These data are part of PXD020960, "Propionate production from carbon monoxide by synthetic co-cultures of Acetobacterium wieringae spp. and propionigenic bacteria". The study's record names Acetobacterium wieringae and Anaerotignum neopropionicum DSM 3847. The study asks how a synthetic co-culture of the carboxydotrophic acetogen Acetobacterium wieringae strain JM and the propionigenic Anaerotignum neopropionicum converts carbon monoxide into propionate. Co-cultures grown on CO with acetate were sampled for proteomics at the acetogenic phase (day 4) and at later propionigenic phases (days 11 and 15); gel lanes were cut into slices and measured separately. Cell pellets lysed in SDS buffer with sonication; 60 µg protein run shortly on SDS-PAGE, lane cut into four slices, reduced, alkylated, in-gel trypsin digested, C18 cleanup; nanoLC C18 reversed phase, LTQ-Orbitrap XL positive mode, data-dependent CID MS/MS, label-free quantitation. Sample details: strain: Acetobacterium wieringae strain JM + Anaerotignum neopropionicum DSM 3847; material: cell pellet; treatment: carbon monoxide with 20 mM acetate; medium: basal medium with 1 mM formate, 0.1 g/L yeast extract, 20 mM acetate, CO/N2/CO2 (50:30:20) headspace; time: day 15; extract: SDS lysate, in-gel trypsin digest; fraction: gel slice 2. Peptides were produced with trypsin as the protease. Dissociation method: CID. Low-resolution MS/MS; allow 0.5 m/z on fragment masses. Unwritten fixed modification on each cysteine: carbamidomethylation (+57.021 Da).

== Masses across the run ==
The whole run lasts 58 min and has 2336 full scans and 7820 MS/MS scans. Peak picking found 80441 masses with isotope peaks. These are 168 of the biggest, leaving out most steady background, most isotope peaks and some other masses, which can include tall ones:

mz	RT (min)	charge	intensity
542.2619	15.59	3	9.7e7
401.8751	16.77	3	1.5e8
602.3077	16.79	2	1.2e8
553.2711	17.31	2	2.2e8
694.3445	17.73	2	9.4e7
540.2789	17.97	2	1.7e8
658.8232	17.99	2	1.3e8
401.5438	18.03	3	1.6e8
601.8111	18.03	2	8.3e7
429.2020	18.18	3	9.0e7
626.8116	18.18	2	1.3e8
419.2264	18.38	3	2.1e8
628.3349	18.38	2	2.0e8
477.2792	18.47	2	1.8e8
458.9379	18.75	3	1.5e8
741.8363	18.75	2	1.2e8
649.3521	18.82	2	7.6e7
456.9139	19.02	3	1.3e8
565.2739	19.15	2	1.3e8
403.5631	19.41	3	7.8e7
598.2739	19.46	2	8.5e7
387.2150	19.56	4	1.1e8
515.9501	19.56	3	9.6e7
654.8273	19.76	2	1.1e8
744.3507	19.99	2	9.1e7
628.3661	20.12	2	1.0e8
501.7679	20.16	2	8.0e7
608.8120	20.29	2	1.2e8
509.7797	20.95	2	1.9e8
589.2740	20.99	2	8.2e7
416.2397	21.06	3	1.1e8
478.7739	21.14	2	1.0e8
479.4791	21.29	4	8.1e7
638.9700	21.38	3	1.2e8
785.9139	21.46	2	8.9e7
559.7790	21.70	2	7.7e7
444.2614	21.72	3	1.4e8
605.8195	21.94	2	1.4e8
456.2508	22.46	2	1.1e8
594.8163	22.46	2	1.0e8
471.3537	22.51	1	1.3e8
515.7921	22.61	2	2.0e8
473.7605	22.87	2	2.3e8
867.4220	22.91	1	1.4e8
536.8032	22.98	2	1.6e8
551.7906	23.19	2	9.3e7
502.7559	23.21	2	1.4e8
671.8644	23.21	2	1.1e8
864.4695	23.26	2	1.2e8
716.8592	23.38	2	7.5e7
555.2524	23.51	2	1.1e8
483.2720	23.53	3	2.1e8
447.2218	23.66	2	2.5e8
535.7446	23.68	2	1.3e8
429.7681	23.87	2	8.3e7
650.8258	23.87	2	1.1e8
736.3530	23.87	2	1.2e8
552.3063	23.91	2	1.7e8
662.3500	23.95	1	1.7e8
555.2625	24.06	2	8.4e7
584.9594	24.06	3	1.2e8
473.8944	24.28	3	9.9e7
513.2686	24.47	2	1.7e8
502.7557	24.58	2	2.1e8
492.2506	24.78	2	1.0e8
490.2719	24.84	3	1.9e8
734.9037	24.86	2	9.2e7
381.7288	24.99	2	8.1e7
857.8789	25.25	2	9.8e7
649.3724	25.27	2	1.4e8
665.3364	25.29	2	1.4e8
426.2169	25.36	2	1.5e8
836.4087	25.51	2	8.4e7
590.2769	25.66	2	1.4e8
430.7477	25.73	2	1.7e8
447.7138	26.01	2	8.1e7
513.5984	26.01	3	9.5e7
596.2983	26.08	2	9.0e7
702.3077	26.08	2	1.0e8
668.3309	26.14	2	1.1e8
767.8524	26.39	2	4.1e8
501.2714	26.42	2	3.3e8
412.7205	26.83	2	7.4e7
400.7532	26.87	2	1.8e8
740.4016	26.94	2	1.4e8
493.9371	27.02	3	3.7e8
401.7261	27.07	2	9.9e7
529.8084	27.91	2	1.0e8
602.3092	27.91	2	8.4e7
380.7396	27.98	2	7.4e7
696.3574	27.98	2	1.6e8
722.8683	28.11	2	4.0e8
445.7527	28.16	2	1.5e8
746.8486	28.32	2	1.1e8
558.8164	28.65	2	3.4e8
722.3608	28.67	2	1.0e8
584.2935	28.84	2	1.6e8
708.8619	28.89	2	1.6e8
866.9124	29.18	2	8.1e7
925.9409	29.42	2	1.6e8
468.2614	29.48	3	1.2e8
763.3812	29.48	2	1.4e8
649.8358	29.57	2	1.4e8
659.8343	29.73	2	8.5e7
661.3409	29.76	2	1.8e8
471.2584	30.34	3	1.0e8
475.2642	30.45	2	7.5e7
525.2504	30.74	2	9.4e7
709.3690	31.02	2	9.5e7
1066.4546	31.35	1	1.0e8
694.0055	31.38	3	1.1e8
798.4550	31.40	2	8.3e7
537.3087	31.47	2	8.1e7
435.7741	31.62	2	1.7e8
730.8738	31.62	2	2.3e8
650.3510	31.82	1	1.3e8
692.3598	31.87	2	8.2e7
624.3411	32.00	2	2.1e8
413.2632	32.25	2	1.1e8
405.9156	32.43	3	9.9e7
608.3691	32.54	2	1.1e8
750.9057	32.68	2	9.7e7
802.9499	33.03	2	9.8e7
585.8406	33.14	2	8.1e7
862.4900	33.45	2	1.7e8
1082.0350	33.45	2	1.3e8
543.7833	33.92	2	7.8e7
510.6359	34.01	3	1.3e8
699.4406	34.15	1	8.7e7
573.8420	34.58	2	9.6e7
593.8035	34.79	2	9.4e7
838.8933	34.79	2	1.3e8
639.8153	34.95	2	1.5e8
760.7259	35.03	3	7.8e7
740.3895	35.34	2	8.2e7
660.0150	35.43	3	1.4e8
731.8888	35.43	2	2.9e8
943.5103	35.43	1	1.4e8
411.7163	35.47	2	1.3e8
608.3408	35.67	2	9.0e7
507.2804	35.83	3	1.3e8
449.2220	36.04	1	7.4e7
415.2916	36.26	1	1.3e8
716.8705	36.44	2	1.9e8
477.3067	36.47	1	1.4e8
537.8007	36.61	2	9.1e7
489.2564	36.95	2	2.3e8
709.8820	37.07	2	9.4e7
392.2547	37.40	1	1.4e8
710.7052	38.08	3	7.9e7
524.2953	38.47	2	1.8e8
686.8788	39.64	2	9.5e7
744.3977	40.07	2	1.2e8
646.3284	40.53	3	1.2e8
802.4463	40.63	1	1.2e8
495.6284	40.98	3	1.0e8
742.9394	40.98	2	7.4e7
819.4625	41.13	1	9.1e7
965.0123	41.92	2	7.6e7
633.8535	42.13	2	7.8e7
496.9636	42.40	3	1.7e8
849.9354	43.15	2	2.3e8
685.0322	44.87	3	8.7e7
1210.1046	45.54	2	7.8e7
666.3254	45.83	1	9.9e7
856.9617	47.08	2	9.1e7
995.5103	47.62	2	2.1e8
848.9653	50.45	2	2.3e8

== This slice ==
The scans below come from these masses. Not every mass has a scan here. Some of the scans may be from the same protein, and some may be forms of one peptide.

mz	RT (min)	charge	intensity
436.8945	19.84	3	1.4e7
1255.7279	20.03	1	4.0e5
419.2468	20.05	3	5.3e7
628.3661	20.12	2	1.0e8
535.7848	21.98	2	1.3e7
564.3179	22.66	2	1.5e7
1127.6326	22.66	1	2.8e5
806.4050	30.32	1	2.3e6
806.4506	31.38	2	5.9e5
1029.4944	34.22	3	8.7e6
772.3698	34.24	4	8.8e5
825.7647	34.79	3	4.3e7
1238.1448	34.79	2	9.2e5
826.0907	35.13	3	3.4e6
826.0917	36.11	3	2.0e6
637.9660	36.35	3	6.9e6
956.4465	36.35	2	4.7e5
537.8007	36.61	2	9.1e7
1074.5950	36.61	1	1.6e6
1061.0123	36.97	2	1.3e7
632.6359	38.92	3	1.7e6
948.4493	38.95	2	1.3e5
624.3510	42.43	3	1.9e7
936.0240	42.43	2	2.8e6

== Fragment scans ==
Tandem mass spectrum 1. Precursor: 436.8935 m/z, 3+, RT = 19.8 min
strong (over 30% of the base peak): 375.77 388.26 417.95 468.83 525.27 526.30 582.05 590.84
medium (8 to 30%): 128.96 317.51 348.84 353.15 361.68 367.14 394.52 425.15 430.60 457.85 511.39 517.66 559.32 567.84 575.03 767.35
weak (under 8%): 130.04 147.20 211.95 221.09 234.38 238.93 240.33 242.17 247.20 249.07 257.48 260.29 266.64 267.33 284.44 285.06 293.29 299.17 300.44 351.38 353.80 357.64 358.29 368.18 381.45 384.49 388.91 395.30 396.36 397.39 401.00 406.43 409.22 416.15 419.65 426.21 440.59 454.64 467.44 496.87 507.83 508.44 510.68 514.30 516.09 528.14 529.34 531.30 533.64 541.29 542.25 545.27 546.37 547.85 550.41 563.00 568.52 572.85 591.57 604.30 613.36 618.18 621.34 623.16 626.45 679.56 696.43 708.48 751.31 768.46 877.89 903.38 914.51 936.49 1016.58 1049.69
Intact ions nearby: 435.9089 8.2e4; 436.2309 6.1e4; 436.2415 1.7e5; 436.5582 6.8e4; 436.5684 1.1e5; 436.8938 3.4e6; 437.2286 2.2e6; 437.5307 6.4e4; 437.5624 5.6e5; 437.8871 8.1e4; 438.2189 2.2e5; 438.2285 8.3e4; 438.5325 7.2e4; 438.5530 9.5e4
Peaks accounted for:
- b_2, 128.96
- y_1, 147.20
- y_2, 260.29
- y_6++, 348.84
- b_7++, 375.77
- b_11+++, 388.26
- y_10+++, 394.52
- y_11+++, 417.95
- y_8++, 457.85
- b_9++, 468.83
- y_9-H2O++ or y_9-NH3++, 517.66
- b_10++, 525.27
- y_9++, 526.30
- y_5-H2O, 541.29
- y_5, 559.32
- b_11++, 582.05
- y_10++, 590.84
- b_6, 613.36
- y_11++, 626.45
- y_6, 696.43
- y_7, 767.35
- y_7 M+1, 768.46
- y_8, 914.51
- b_9, 936.49
Call: GAEHFAHEGLLK
Estimated confidence: high, 99%
From: Acetate CoA-transferase YdiF (ydiF, A0A136WE04, Anaerotignum neopropionicum)

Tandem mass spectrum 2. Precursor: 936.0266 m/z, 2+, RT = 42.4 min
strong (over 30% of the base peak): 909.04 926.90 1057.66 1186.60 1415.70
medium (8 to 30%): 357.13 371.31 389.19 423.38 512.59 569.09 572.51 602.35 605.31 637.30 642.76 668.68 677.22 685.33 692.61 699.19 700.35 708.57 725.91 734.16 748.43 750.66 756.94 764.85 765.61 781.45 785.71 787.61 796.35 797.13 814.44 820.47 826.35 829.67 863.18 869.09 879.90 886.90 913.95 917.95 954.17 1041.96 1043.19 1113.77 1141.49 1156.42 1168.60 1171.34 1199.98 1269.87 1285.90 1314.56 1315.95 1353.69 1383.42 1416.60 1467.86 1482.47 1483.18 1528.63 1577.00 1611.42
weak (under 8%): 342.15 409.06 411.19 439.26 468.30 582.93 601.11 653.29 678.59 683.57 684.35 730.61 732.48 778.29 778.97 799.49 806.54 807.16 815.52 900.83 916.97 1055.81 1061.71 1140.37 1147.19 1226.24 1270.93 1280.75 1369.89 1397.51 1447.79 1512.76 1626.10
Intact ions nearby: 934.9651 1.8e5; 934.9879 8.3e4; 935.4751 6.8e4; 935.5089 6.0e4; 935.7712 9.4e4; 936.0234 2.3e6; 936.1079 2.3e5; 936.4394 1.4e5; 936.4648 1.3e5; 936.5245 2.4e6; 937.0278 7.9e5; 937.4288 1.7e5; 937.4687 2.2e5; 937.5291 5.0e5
Peaks accounted for:
- y_3, 389.19
- b_4-NH3, 439.26
- b_6, 685.33
- y_12++, 708.57
- y_6, 730.61
- y_13++, 764.85
- b_7-H2O, 796.35
- b_7, 814.44
- y_14++ or y_7, 829.67
- parent-H2O++, 926.90
- y_9, 1057.66
- b_10, 1141.49
- y_10-H2O, 1168.60
- y_10, 1186.60
- y_11, 1314.56
- y_12, 1415.70
- y_12 M+1, 1416.60
- y_13, 1528.63
Call: VNEITKEDIVELVEIK
Estimated confidence: high, 99%
From: Acetate CoA-transferase YdiF (ydiF, A0A136WE04, Anaerotignum neopropionicum)

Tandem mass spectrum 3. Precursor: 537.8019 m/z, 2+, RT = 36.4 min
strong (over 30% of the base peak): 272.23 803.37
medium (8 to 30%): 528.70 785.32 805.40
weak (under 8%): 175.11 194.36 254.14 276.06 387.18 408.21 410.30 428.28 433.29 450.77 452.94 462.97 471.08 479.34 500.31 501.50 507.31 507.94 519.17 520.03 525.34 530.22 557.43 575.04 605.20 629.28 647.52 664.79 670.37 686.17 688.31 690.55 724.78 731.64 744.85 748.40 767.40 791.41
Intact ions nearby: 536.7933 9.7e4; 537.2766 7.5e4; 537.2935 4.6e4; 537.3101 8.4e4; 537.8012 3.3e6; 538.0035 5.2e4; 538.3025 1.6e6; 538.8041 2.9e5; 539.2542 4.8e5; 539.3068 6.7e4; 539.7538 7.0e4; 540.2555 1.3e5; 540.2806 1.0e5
Peaks accounted for:
- y_1, 175.11
- y_2-H2O, 254.14
- y_2, 272.23
- y_3, 387.18
- b_5-H2O, 410.30
- y_4, 500.31
- parent-H2O++, 528.70
- b_6-H2O, 557.43
- b_7-H2O, 670.37
- b_7, 688.31
- y_6, 748.40
- b_8-H2O, 785.32
- b_8, 803.37
- y_7, 805.40
Call: VGLGTFIDPR
Estimated confidence: high, 99%
From: Acetate CoA-transferase YdiF (ydiF, A0A136WE04, Anaerotignum neopropionicum)

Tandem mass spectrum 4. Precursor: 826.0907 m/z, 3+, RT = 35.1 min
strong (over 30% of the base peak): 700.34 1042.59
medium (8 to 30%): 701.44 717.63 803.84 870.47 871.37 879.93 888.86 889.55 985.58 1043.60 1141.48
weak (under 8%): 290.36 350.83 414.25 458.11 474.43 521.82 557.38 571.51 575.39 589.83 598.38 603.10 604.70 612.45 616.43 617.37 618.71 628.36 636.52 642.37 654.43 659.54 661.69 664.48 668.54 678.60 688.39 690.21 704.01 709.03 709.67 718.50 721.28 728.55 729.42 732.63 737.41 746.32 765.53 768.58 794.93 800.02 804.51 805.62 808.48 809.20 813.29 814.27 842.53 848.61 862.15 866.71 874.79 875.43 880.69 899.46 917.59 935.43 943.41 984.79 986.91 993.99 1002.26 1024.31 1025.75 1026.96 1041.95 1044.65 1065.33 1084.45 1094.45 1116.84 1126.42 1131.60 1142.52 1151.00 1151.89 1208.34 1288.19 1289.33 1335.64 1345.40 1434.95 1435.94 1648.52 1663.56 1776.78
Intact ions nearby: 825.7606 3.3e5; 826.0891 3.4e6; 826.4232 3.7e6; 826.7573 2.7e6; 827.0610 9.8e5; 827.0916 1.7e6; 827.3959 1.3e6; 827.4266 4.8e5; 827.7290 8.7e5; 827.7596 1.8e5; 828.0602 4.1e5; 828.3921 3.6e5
Peaks accounted for:
- y_6++, 350.83
- y_4, 474.43
- b_6, 642.37
- b_13++, 668.54
- y_6, 700.34
- y_6 M+1, 701.44
- b_15++, 746.32
- b_16++, 803.84
- y_7, 813.29
- b_8, 842.53
- y_8, 870.47
- b_18-H2O++, 879.93
- b_18++, 888.86
- b_9, 943.41
- y_9, 985.58
- b_20++, 1002.26
- y_10, 1042.59
- y_10 M+1, 1043.60
- y_11, 1141.48
- y_11 M+1, 1142.52
- b_13, 1335.64
- b_18, 1776.78
Call: LIKDGDTVTTSGFVGN[+0.9840]GIPEALDR
Estimated confidence: high, 98%
From: Acetate CoA-transferase YdiF (ydiF, A0A136WE04, Anaerotignum neopropionicum)

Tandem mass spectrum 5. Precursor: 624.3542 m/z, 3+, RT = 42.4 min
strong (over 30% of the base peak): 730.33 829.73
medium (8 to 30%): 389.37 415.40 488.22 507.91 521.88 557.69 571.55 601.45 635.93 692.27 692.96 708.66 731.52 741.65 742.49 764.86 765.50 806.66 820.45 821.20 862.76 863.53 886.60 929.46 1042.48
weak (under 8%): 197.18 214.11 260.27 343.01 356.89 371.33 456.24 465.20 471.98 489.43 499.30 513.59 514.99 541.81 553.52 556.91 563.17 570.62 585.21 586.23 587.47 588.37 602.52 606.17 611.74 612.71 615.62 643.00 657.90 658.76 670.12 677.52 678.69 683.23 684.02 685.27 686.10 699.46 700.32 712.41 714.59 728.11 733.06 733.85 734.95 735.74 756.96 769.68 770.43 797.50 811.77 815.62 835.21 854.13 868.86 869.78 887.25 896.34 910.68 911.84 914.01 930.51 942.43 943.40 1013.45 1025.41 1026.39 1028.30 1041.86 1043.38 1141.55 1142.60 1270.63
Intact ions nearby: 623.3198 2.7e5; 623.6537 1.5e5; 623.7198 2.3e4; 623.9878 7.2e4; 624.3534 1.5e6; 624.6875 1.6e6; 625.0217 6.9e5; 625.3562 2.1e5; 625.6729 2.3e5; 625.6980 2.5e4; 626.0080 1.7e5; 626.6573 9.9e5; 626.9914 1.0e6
The same neutral mass as scan 2, at another charge and at about the same time. The peaks in common include scan 2's b_6, b_10, y_3, y_6, y_12++ and y_13++.
Peaks accounted for:
- b_2, 214.11
- y_2, 260.27
- y_3-H2O, 371.33
- y_3, 389.37
- y_7++, 415.40
- b_4, 456.24
- y_8++, 471.98
- y_4, 488.22
- b_9++, 521.88
- b_10++, 571.55
- y_5, 601.45
- y_5 M+1, 602.52
- b_11++, 635.93
- y_11++, 657.90
- b_6, 685.27
- b_12++, 692.27
- y_12++, 708.66
- y_6-H2O, 712.41
- y_6, 730.33
- y_6 M+1, 731.52
- y_13++, 764.86
- b_14++, 806.66
- y_14-H2O++, 820.45
- y_14++ or y_7, 829.73
- b_15++, 862.76
- y_15++, 886.60
- b_8, 929.46
- b_8 M+1, 930.51
- b_9, 1042.48
- b_9 M+1, 1043.38
- b_10, 1141.55
- b_10 M+1, 1142.60
- b_11, 1270.63
Call: VNEITKEDIVELVEIK
Estimated confidence: high, 99%
From: Acetate CoA-transferase YdiF (ydiF, A0A136WE04, Anaerotignum neopropionicum)

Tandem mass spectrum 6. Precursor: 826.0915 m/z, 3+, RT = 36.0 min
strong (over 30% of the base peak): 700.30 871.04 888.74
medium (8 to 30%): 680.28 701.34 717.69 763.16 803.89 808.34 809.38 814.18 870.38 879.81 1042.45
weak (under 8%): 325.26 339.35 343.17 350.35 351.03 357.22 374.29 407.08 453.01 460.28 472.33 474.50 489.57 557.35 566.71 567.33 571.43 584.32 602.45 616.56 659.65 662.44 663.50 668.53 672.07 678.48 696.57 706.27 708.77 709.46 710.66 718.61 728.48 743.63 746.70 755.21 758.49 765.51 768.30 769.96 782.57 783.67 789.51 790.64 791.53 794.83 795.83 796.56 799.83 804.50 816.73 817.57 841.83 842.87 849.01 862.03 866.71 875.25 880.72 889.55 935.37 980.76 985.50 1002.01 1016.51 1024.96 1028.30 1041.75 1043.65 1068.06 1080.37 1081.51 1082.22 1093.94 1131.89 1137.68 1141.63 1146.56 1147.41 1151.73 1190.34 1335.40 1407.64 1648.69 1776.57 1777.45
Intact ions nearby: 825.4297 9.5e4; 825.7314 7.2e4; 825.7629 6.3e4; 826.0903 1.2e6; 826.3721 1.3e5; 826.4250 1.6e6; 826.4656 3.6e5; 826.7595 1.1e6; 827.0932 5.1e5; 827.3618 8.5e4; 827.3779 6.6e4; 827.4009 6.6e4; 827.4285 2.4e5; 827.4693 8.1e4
The same precursor as scan 4. The peaks in common include scan 4's b_16++, b_18++, b_20++, y_6, y_8, y_9, y_10 and y_11.
Peaks accounted for:
- y_6, 700.30
- y_6 M+1, 701.34
- b_14++, 717.69
- b_16++, 803.89
- y_8, 870.38
- b_18-H2O++, 879.81
- b_18++, 888.74
- y_9, 985.50
- b_20++, 1002.01
- y_10, 1042.45
- y_10 M+1, 1043.65
- y_11, 1141.63
Call: LIKDGDTVTTSGFVGN[+0.9840]GIPEALDR
Estimated confidence: high, 98%
From: Acetate CoA-transferase YdiF (ydiF, A0A136WE04, Anaerotignum neopropionicum)

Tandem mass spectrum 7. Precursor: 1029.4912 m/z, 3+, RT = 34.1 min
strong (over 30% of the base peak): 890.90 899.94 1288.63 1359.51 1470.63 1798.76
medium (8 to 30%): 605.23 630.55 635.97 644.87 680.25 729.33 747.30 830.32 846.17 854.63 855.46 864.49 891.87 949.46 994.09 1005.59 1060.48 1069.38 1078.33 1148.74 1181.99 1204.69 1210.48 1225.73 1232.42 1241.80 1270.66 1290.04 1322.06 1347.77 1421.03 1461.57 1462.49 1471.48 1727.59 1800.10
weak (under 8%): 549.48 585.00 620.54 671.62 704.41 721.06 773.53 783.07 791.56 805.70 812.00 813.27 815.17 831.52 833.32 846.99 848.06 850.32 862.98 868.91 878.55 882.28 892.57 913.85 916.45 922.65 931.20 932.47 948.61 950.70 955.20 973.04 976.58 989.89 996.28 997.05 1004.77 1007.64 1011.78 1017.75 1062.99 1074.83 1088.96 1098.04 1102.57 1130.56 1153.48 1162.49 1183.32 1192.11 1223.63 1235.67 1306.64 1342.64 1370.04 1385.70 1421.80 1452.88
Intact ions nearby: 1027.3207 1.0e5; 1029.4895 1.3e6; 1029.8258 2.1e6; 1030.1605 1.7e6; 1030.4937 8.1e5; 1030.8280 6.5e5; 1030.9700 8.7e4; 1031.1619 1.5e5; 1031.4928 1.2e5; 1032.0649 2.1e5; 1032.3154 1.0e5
Peaks accounted for:
- y_5, 605.23
- y_12++, 644.87
- y_13++, 680.25
- y_6, 704.41
- b_16++, 864.49
- b_17-H2O++, 890.90
- b_17++, 899.94
- b_18++, 948.61
- y_9, 949.46
- y_10-H2O or b_20-H2O++, 1060.48
- b_20++, 1069.38
- y_10 or b_11-NH3, 1078.33
- b_21++, 1098.04
- b_22++, 1148.74
- y_21++, 1153.48
- y_22++, 1181.99
- b_23++, 1192.11
- y_23++, 1225.73
- b_24++, 1241.80
- y_12-H2O, 1270.66
- y_12, 1288.63
- y_24++, 1290.04
- b_25++, 1322.06
- y_13-NH3, 1342.64
- y_25++, 1347.77
- y_13, 1359.51
- b_26++, 1385.70
- b_27++, 1421.03
- b_28-H2O++, 1461.57
- b_28++, 1470.63
- b_16, 1727.59
- b_17, 1798.76
Call: GTYADESGNVTFEKEVAPLEGTSVCQAVK
Estimated confidence: high, 99%
From: Acetate CoA-transferase YdiF (ydiF, A0A136WE04, Anaerotignum neopropionicum)

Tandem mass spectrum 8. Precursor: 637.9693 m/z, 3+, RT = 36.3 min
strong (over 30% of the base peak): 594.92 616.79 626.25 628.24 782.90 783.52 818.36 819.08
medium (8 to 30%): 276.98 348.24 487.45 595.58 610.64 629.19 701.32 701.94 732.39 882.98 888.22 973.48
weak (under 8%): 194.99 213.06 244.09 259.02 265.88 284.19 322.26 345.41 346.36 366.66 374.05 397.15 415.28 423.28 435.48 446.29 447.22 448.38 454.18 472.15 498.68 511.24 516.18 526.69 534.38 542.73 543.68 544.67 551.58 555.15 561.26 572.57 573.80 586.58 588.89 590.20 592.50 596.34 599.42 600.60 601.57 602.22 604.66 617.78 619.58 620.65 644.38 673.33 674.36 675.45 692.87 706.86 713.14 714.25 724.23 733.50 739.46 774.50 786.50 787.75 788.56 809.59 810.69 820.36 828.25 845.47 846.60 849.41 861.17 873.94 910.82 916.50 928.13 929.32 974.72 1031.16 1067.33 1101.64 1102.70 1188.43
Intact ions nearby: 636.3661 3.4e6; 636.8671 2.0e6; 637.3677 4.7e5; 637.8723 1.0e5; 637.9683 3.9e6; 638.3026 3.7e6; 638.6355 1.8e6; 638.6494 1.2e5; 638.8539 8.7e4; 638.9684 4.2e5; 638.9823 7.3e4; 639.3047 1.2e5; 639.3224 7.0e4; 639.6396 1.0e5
Peaks accounted for:
- b_2, 276.98
- y_2, 322.26
- b_3, 348.24
- y_8++, 487.45
- b_4, 511.24
- y_10++, 594.92
- y_11++, 644.38
- y_12++, 701.32
- b_6, 724.23
- y_5, 732.39
- y_5 M+1, 733.50
- y_13++, 782.90
- y_14++, 818.36
- y_6, 845.47
- y_6 M+1, 846.60
- y_15++, 882.98
- y_7, 916.50
- y_8, 973.48
- y_9, 1101.64
- y_9 M+1, 1102.70
Call: M[+15.9949]EAYNVSQGALCHLFR
Estimated confidence: high, 99%
From: Acetate CoA-transferase YdiF (ydiF, A0A136WE04, Anaerotignum neopropionicum)

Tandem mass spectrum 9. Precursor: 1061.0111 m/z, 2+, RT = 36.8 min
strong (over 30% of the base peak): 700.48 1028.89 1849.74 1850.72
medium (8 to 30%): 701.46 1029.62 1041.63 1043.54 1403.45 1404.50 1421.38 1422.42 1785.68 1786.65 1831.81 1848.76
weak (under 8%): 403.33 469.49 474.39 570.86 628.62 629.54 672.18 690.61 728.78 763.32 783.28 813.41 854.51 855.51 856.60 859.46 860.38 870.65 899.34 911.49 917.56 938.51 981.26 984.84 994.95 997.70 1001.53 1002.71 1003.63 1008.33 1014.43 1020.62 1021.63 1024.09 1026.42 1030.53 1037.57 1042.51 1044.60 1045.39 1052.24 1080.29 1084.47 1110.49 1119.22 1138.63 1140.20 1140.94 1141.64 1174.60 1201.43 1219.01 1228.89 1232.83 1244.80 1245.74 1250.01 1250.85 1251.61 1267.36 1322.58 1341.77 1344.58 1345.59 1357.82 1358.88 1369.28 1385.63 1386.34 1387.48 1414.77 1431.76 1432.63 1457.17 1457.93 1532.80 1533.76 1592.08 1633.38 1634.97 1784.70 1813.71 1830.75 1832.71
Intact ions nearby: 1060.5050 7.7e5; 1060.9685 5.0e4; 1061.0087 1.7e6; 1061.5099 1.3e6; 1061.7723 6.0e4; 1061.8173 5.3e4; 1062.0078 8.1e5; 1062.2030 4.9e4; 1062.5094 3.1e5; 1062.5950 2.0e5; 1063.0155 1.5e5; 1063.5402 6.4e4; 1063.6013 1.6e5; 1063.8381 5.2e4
Against scan 4, this peptide measures about 355.24 Da lighter. Shared peaks include that scan's y_4, y_6, y_7 and y_8. Shifted by that mass: that scan's b_18 to 1421.38 (b_15 here).
Peaks accounted for:
- y_4, 474.39
- y_11++, 570.86
- y_6, 700.48
- y_6 M+1, 701.46
- y_7, 813.41
- y_8, 870.65
- b_10, 981.26
- y_20++, 1003.63
- y_10, 1041.63
- y_10 M+1, 1042.51
- b_13, 1251.61
- b_15-H2O, 1403.45
- b_15-NH3, 1404.50
- y_14-NH3, 1414.77
- b_15, 1421.38
- b_15 M+1, 1422.42
- y_14, 1431.76
- y_14 M+1, 1432.63
- y_15, 1532.80
- b_19, 1831.81
- b_19 M+1, 1832.71
Call: DGDTVTTSGFVGNGIPEALDR
Estimated confidence: high, 99%
From: Acetate CoA-transferase YdiF (ydiF, A0A136WE04, Anaerotignum neopropionicum)

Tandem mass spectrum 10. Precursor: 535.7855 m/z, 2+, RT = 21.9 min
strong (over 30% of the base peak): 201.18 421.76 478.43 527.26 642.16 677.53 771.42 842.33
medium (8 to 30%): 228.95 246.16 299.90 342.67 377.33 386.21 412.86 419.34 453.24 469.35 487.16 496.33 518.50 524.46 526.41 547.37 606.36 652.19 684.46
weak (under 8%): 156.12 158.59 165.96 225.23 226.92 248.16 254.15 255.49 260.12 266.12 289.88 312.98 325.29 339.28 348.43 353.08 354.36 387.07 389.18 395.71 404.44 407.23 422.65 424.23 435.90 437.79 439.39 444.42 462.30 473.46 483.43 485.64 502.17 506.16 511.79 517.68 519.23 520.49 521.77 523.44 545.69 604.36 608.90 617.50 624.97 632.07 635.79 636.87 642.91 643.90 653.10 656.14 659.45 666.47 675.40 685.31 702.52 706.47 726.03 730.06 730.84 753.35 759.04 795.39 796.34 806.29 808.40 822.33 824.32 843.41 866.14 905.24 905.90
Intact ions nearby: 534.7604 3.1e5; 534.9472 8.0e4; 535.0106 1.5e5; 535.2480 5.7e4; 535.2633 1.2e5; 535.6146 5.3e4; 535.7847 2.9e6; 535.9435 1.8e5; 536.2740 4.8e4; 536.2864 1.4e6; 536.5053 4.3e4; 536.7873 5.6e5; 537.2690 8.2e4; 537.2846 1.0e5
Peaks accounted for:
- y_1, 165.96
- a_2, 201.18
- b_2, 228.95
- y_6++, 342.67
- y_7-H2O++, 377.33
- y_7++, 386.21
- y_8-H2O++, 412.86
- y_4, 419.34
- y_8++, 421.76
- b_9++, 453.24
- y_9-H2O++, 469.35
- y_9++, 478.43
- a_5, 496.33
- b_5-H2O, 506.16
- b_5, 524.46
- parent-H2O++, 527.26
- y_5, 547.37
- b_6, 652.19
- b_6 M+1, 653.10
- y_6, 684.46
- y_6 M+1, 685.31
- y_7, 771.42
- b_8, 806.29
- y_8, 842.33
- y_8 M+1, 843.41
Call: DIASHKPGVF
Estimated confidence: high, 99%
From: Acetate CoA-transferase YdiF (ydiF, A0A136WE04, Anaerotignum neopropionicum)

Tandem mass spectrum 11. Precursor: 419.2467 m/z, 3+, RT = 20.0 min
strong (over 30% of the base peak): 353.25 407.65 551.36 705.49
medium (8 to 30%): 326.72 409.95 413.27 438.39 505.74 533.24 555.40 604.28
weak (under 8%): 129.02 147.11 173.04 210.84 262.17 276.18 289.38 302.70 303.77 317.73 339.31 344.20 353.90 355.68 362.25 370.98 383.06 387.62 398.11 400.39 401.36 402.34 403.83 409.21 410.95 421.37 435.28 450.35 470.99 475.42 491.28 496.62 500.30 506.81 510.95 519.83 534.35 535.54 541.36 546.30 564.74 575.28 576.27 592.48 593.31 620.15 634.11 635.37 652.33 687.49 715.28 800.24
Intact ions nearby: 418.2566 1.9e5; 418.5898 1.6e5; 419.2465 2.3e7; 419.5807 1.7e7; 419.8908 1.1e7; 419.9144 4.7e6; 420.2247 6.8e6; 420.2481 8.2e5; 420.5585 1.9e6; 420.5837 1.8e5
Peaks accounted for:
- y_1, 147.11
- b_5++, 276.18
- y_6++, 302.70
- b_6++, 326.72
- y_7++, 353.25
- b_7++, 362.25
- y_8++, 409.95
- parent-H2O+++, 413.27
- b_4, 438.39
- y_10-H2O++, 505.74
- b_10++, 519.83
- y_5, 533.24
- y_5 M+1, 534.35
- b_5, 551.36
- b_11++ or y_11-H2O++, 555.40
- y_6, 604.28
- b_6, 652.33
- y_7, 705.49
Call: KVPIITADEAAK
Estimated confidence: high, 99%
From: Acetate CoA-transferase YdiF (ydiF, A0A136WE04, Anaerotignum neopropionicum)

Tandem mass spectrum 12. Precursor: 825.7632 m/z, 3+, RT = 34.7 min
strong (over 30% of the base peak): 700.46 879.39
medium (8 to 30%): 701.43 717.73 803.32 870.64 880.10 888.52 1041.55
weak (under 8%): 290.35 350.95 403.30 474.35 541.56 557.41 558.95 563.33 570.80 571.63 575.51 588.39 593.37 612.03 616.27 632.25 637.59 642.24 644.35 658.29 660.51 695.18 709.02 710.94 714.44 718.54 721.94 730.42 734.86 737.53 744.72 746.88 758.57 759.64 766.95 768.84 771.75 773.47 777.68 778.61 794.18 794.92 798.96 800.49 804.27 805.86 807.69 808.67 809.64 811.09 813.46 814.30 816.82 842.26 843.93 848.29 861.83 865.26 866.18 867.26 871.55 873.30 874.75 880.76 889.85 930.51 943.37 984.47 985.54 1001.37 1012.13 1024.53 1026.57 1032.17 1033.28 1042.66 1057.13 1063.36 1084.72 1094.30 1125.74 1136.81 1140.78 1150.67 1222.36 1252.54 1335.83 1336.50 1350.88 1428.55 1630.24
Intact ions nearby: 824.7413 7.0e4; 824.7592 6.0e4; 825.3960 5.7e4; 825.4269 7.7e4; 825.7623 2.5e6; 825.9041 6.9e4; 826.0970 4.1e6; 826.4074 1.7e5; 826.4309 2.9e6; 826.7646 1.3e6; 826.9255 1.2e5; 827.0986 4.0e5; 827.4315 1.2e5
Relative to scan 4, the neutral mass is about 0.98 Da lighter. Recurring here: scan 4's b_6, b_13, b_18++, y_4, y_6, y_7 and y_8.
Peaks accounted for:
- y_2, 290.35
- y_3, 403.30
- y_4, 474.35
- b_6, 642.24
- y_12++, 644.35
- y_6, 700.46
- y_6 M+1, 701.43
- b_14++, 717.73
- y_15++, 766.95
- b_16++, 803.32
- y_7, 813.46
- y_17++, 867.26
- y_8, 870.64
- y_8 M+1, 871.55
- b_18-H2O++, 879.39
- b_18++, 888.52
- y_9, 984.47
- y_9 M+1, 985.54
- y_10-NH3, 1024.53
- b_10-H2O, 1026.57
- y_10, 1041.55
- y_10 M+1, 1042.66
- b_13, 1335.83
Call: LIKDGDTVTTSGFVGNGIPEALDR
Estimated confidence: high, 99%
From: Acetate CoA-transferase YdiF (ydiF, A0A136WE04, Anaerotignum neopropionicum)

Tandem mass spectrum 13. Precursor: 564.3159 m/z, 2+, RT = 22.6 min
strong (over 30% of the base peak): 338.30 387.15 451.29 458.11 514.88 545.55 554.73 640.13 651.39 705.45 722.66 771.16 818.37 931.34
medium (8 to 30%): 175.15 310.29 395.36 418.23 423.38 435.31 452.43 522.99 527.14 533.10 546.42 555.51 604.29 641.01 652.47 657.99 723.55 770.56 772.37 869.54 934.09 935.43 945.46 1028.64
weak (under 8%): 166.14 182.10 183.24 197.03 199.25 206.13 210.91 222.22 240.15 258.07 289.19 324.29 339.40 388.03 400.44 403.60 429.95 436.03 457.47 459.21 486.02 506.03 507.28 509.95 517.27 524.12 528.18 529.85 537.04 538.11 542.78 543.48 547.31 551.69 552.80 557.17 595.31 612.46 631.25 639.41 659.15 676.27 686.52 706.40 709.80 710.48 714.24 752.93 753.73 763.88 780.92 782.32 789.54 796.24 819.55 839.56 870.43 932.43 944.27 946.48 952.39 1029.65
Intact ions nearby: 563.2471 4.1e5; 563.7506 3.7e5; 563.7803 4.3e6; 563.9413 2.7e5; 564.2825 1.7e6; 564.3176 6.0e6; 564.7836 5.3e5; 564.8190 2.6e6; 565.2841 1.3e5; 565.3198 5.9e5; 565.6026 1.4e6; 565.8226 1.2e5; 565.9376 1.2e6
Against scan 11, the neutral mass is about 128.10 Da lighter. Shared peaks include that scan's y_5, y_6 and y_7. Shifted by that mass: that scan's b_4 to 310.29 (b_3 here), b_5 to 423.38 (b_4 here).
Peaks accounted for:
- b_2, 197.03
- y_3, 289.19
- b_3, 310.29
- a_4, 395.36
- y_4, 418.23
- b_4, 423.38
- y_10++, 514.88
- y_5, 533.10
- b_6, 595.31
- y_6, 604.29
- y_7, 705.45
- y_7 M+1, 706.40
- b_7, 710.48
- y_8, 818.37
- y_8 M+1, 819.55
- b_8, 839.56
- y_9, 931.34
- y_9 M+1, 932.43
- y_10, 1028.64
- y_10 M+1, 1029.65
Call: VPIITADEAAK
Estimated confidence: high, 99%
From: Acetate CoA-transferase YdiF (ydiF, A0A136WE04, Anaerotignum neopropionicum)

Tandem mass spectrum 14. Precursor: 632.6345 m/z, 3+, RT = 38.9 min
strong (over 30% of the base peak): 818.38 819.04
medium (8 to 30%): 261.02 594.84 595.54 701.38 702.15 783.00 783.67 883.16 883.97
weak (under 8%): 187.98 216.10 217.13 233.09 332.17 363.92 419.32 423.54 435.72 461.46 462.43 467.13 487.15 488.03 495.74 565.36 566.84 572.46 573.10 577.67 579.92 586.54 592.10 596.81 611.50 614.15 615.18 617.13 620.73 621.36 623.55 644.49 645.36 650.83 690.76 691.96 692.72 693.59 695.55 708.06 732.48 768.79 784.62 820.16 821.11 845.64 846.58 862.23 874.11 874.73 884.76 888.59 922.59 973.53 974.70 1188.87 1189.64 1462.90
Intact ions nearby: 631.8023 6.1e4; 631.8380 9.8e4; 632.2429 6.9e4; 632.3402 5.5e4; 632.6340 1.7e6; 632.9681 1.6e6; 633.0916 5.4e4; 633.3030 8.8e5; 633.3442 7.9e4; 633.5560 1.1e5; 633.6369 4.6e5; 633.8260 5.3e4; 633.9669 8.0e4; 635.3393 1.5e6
Compared with scan 8, the neutral mass is about 16.00 Da lighter. The peaks in common include scan 8's y_5, y_8++, y_10++, y_11++, y_12++, y_13++, y_14++ and y_15++. Moved by the same mass: that scan's b_2 to 261.02, b_3 to 332.17.
Peaks accounted for:
- a_2, 233.09
- b_2, 261.02
- b_3, 332.17
- a_4, 467.13
- y_8++, 487.15
- y_10++, 594.84
- y_11++, 644.49
- y_12++, 701.38
- y_5, 732.48
- y_13++, 783.00
- y_14++, 818.38
- y_15++, 883.16
- y_10, 1188.87
Call: MEAYNVSQGALCHLFR
Estimated confidence: high, 99%
From: Acetate CoA-transferase YdiF (ydiF, A0A136WE04, Anaerotignum neopropionicum)

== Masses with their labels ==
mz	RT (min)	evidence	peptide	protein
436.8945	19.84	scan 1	GAEHFAHEGLLK	ydiF
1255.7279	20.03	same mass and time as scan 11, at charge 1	KVPIITADEAAK	ydiF
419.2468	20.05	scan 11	KVPIITADEAAK	ydiF
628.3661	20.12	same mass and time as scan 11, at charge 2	KVPIITADEAAK	ydiF
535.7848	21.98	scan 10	DIASHKPGVF	ydiF
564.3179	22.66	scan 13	VPIITADEAAK	ydiF
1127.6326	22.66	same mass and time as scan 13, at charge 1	VPIITADEAAK	ydiF
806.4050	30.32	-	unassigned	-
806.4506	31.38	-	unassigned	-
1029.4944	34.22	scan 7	GTYADESGNVTFEKEVAPLEGTSVCQAVK	ydiF
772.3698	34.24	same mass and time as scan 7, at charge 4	GTYADESGNVTFEKEVAPLEGTSVCQAVK	ydiF
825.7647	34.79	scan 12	LIKDGDTVTTSGFVGNGIPEALDR	ydiF
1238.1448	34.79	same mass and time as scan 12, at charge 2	LIKDGDTVTTSGFVGNGIPEALDR	ydiF
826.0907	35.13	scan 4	LIKDGDTVTTSGFVGN[+0.9840]GIPEALDR	ydiF
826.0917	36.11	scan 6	LIKDGDTVTTSGFVGN[+0.9840]GIPEALDR	ydiF
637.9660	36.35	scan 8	M[+15.9949]EAYNVSQGALCHLFR	ydiF
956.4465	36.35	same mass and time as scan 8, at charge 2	M[+15.9949]EAYNVSQGALCHLFR	ydiF
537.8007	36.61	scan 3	VGLGTFIDPR	ydiF
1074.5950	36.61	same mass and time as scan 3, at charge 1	VGLGTFIDPR	ydiF
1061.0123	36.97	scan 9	DGDTVTTSGFVGNGIPEALDR	ydiF
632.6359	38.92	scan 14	MEAYNVSQGALCHLFR	ydiF
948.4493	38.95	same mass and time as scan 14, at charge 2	MEAYNVSQGALCHLFR	ydiF
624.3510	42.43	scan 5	VNEITKEDIVELVEIK	ydiF
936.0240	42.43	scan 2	VNEITKEDIVELVEIK	ydiF

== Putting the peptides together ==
- Scans 1, 2, 3, 4, 5, 6, 7, 8, 9, 10, 11, 12, 13 and 14: 10 peptides of Acetate CoA-transferase YdiF (ydiF, A0A136WE04, Anaerotignum neopropionicum). These scans cover residues 3-38, 68-79, 101-126, 129-138, 144-159 and 178-206 of its 524 residues.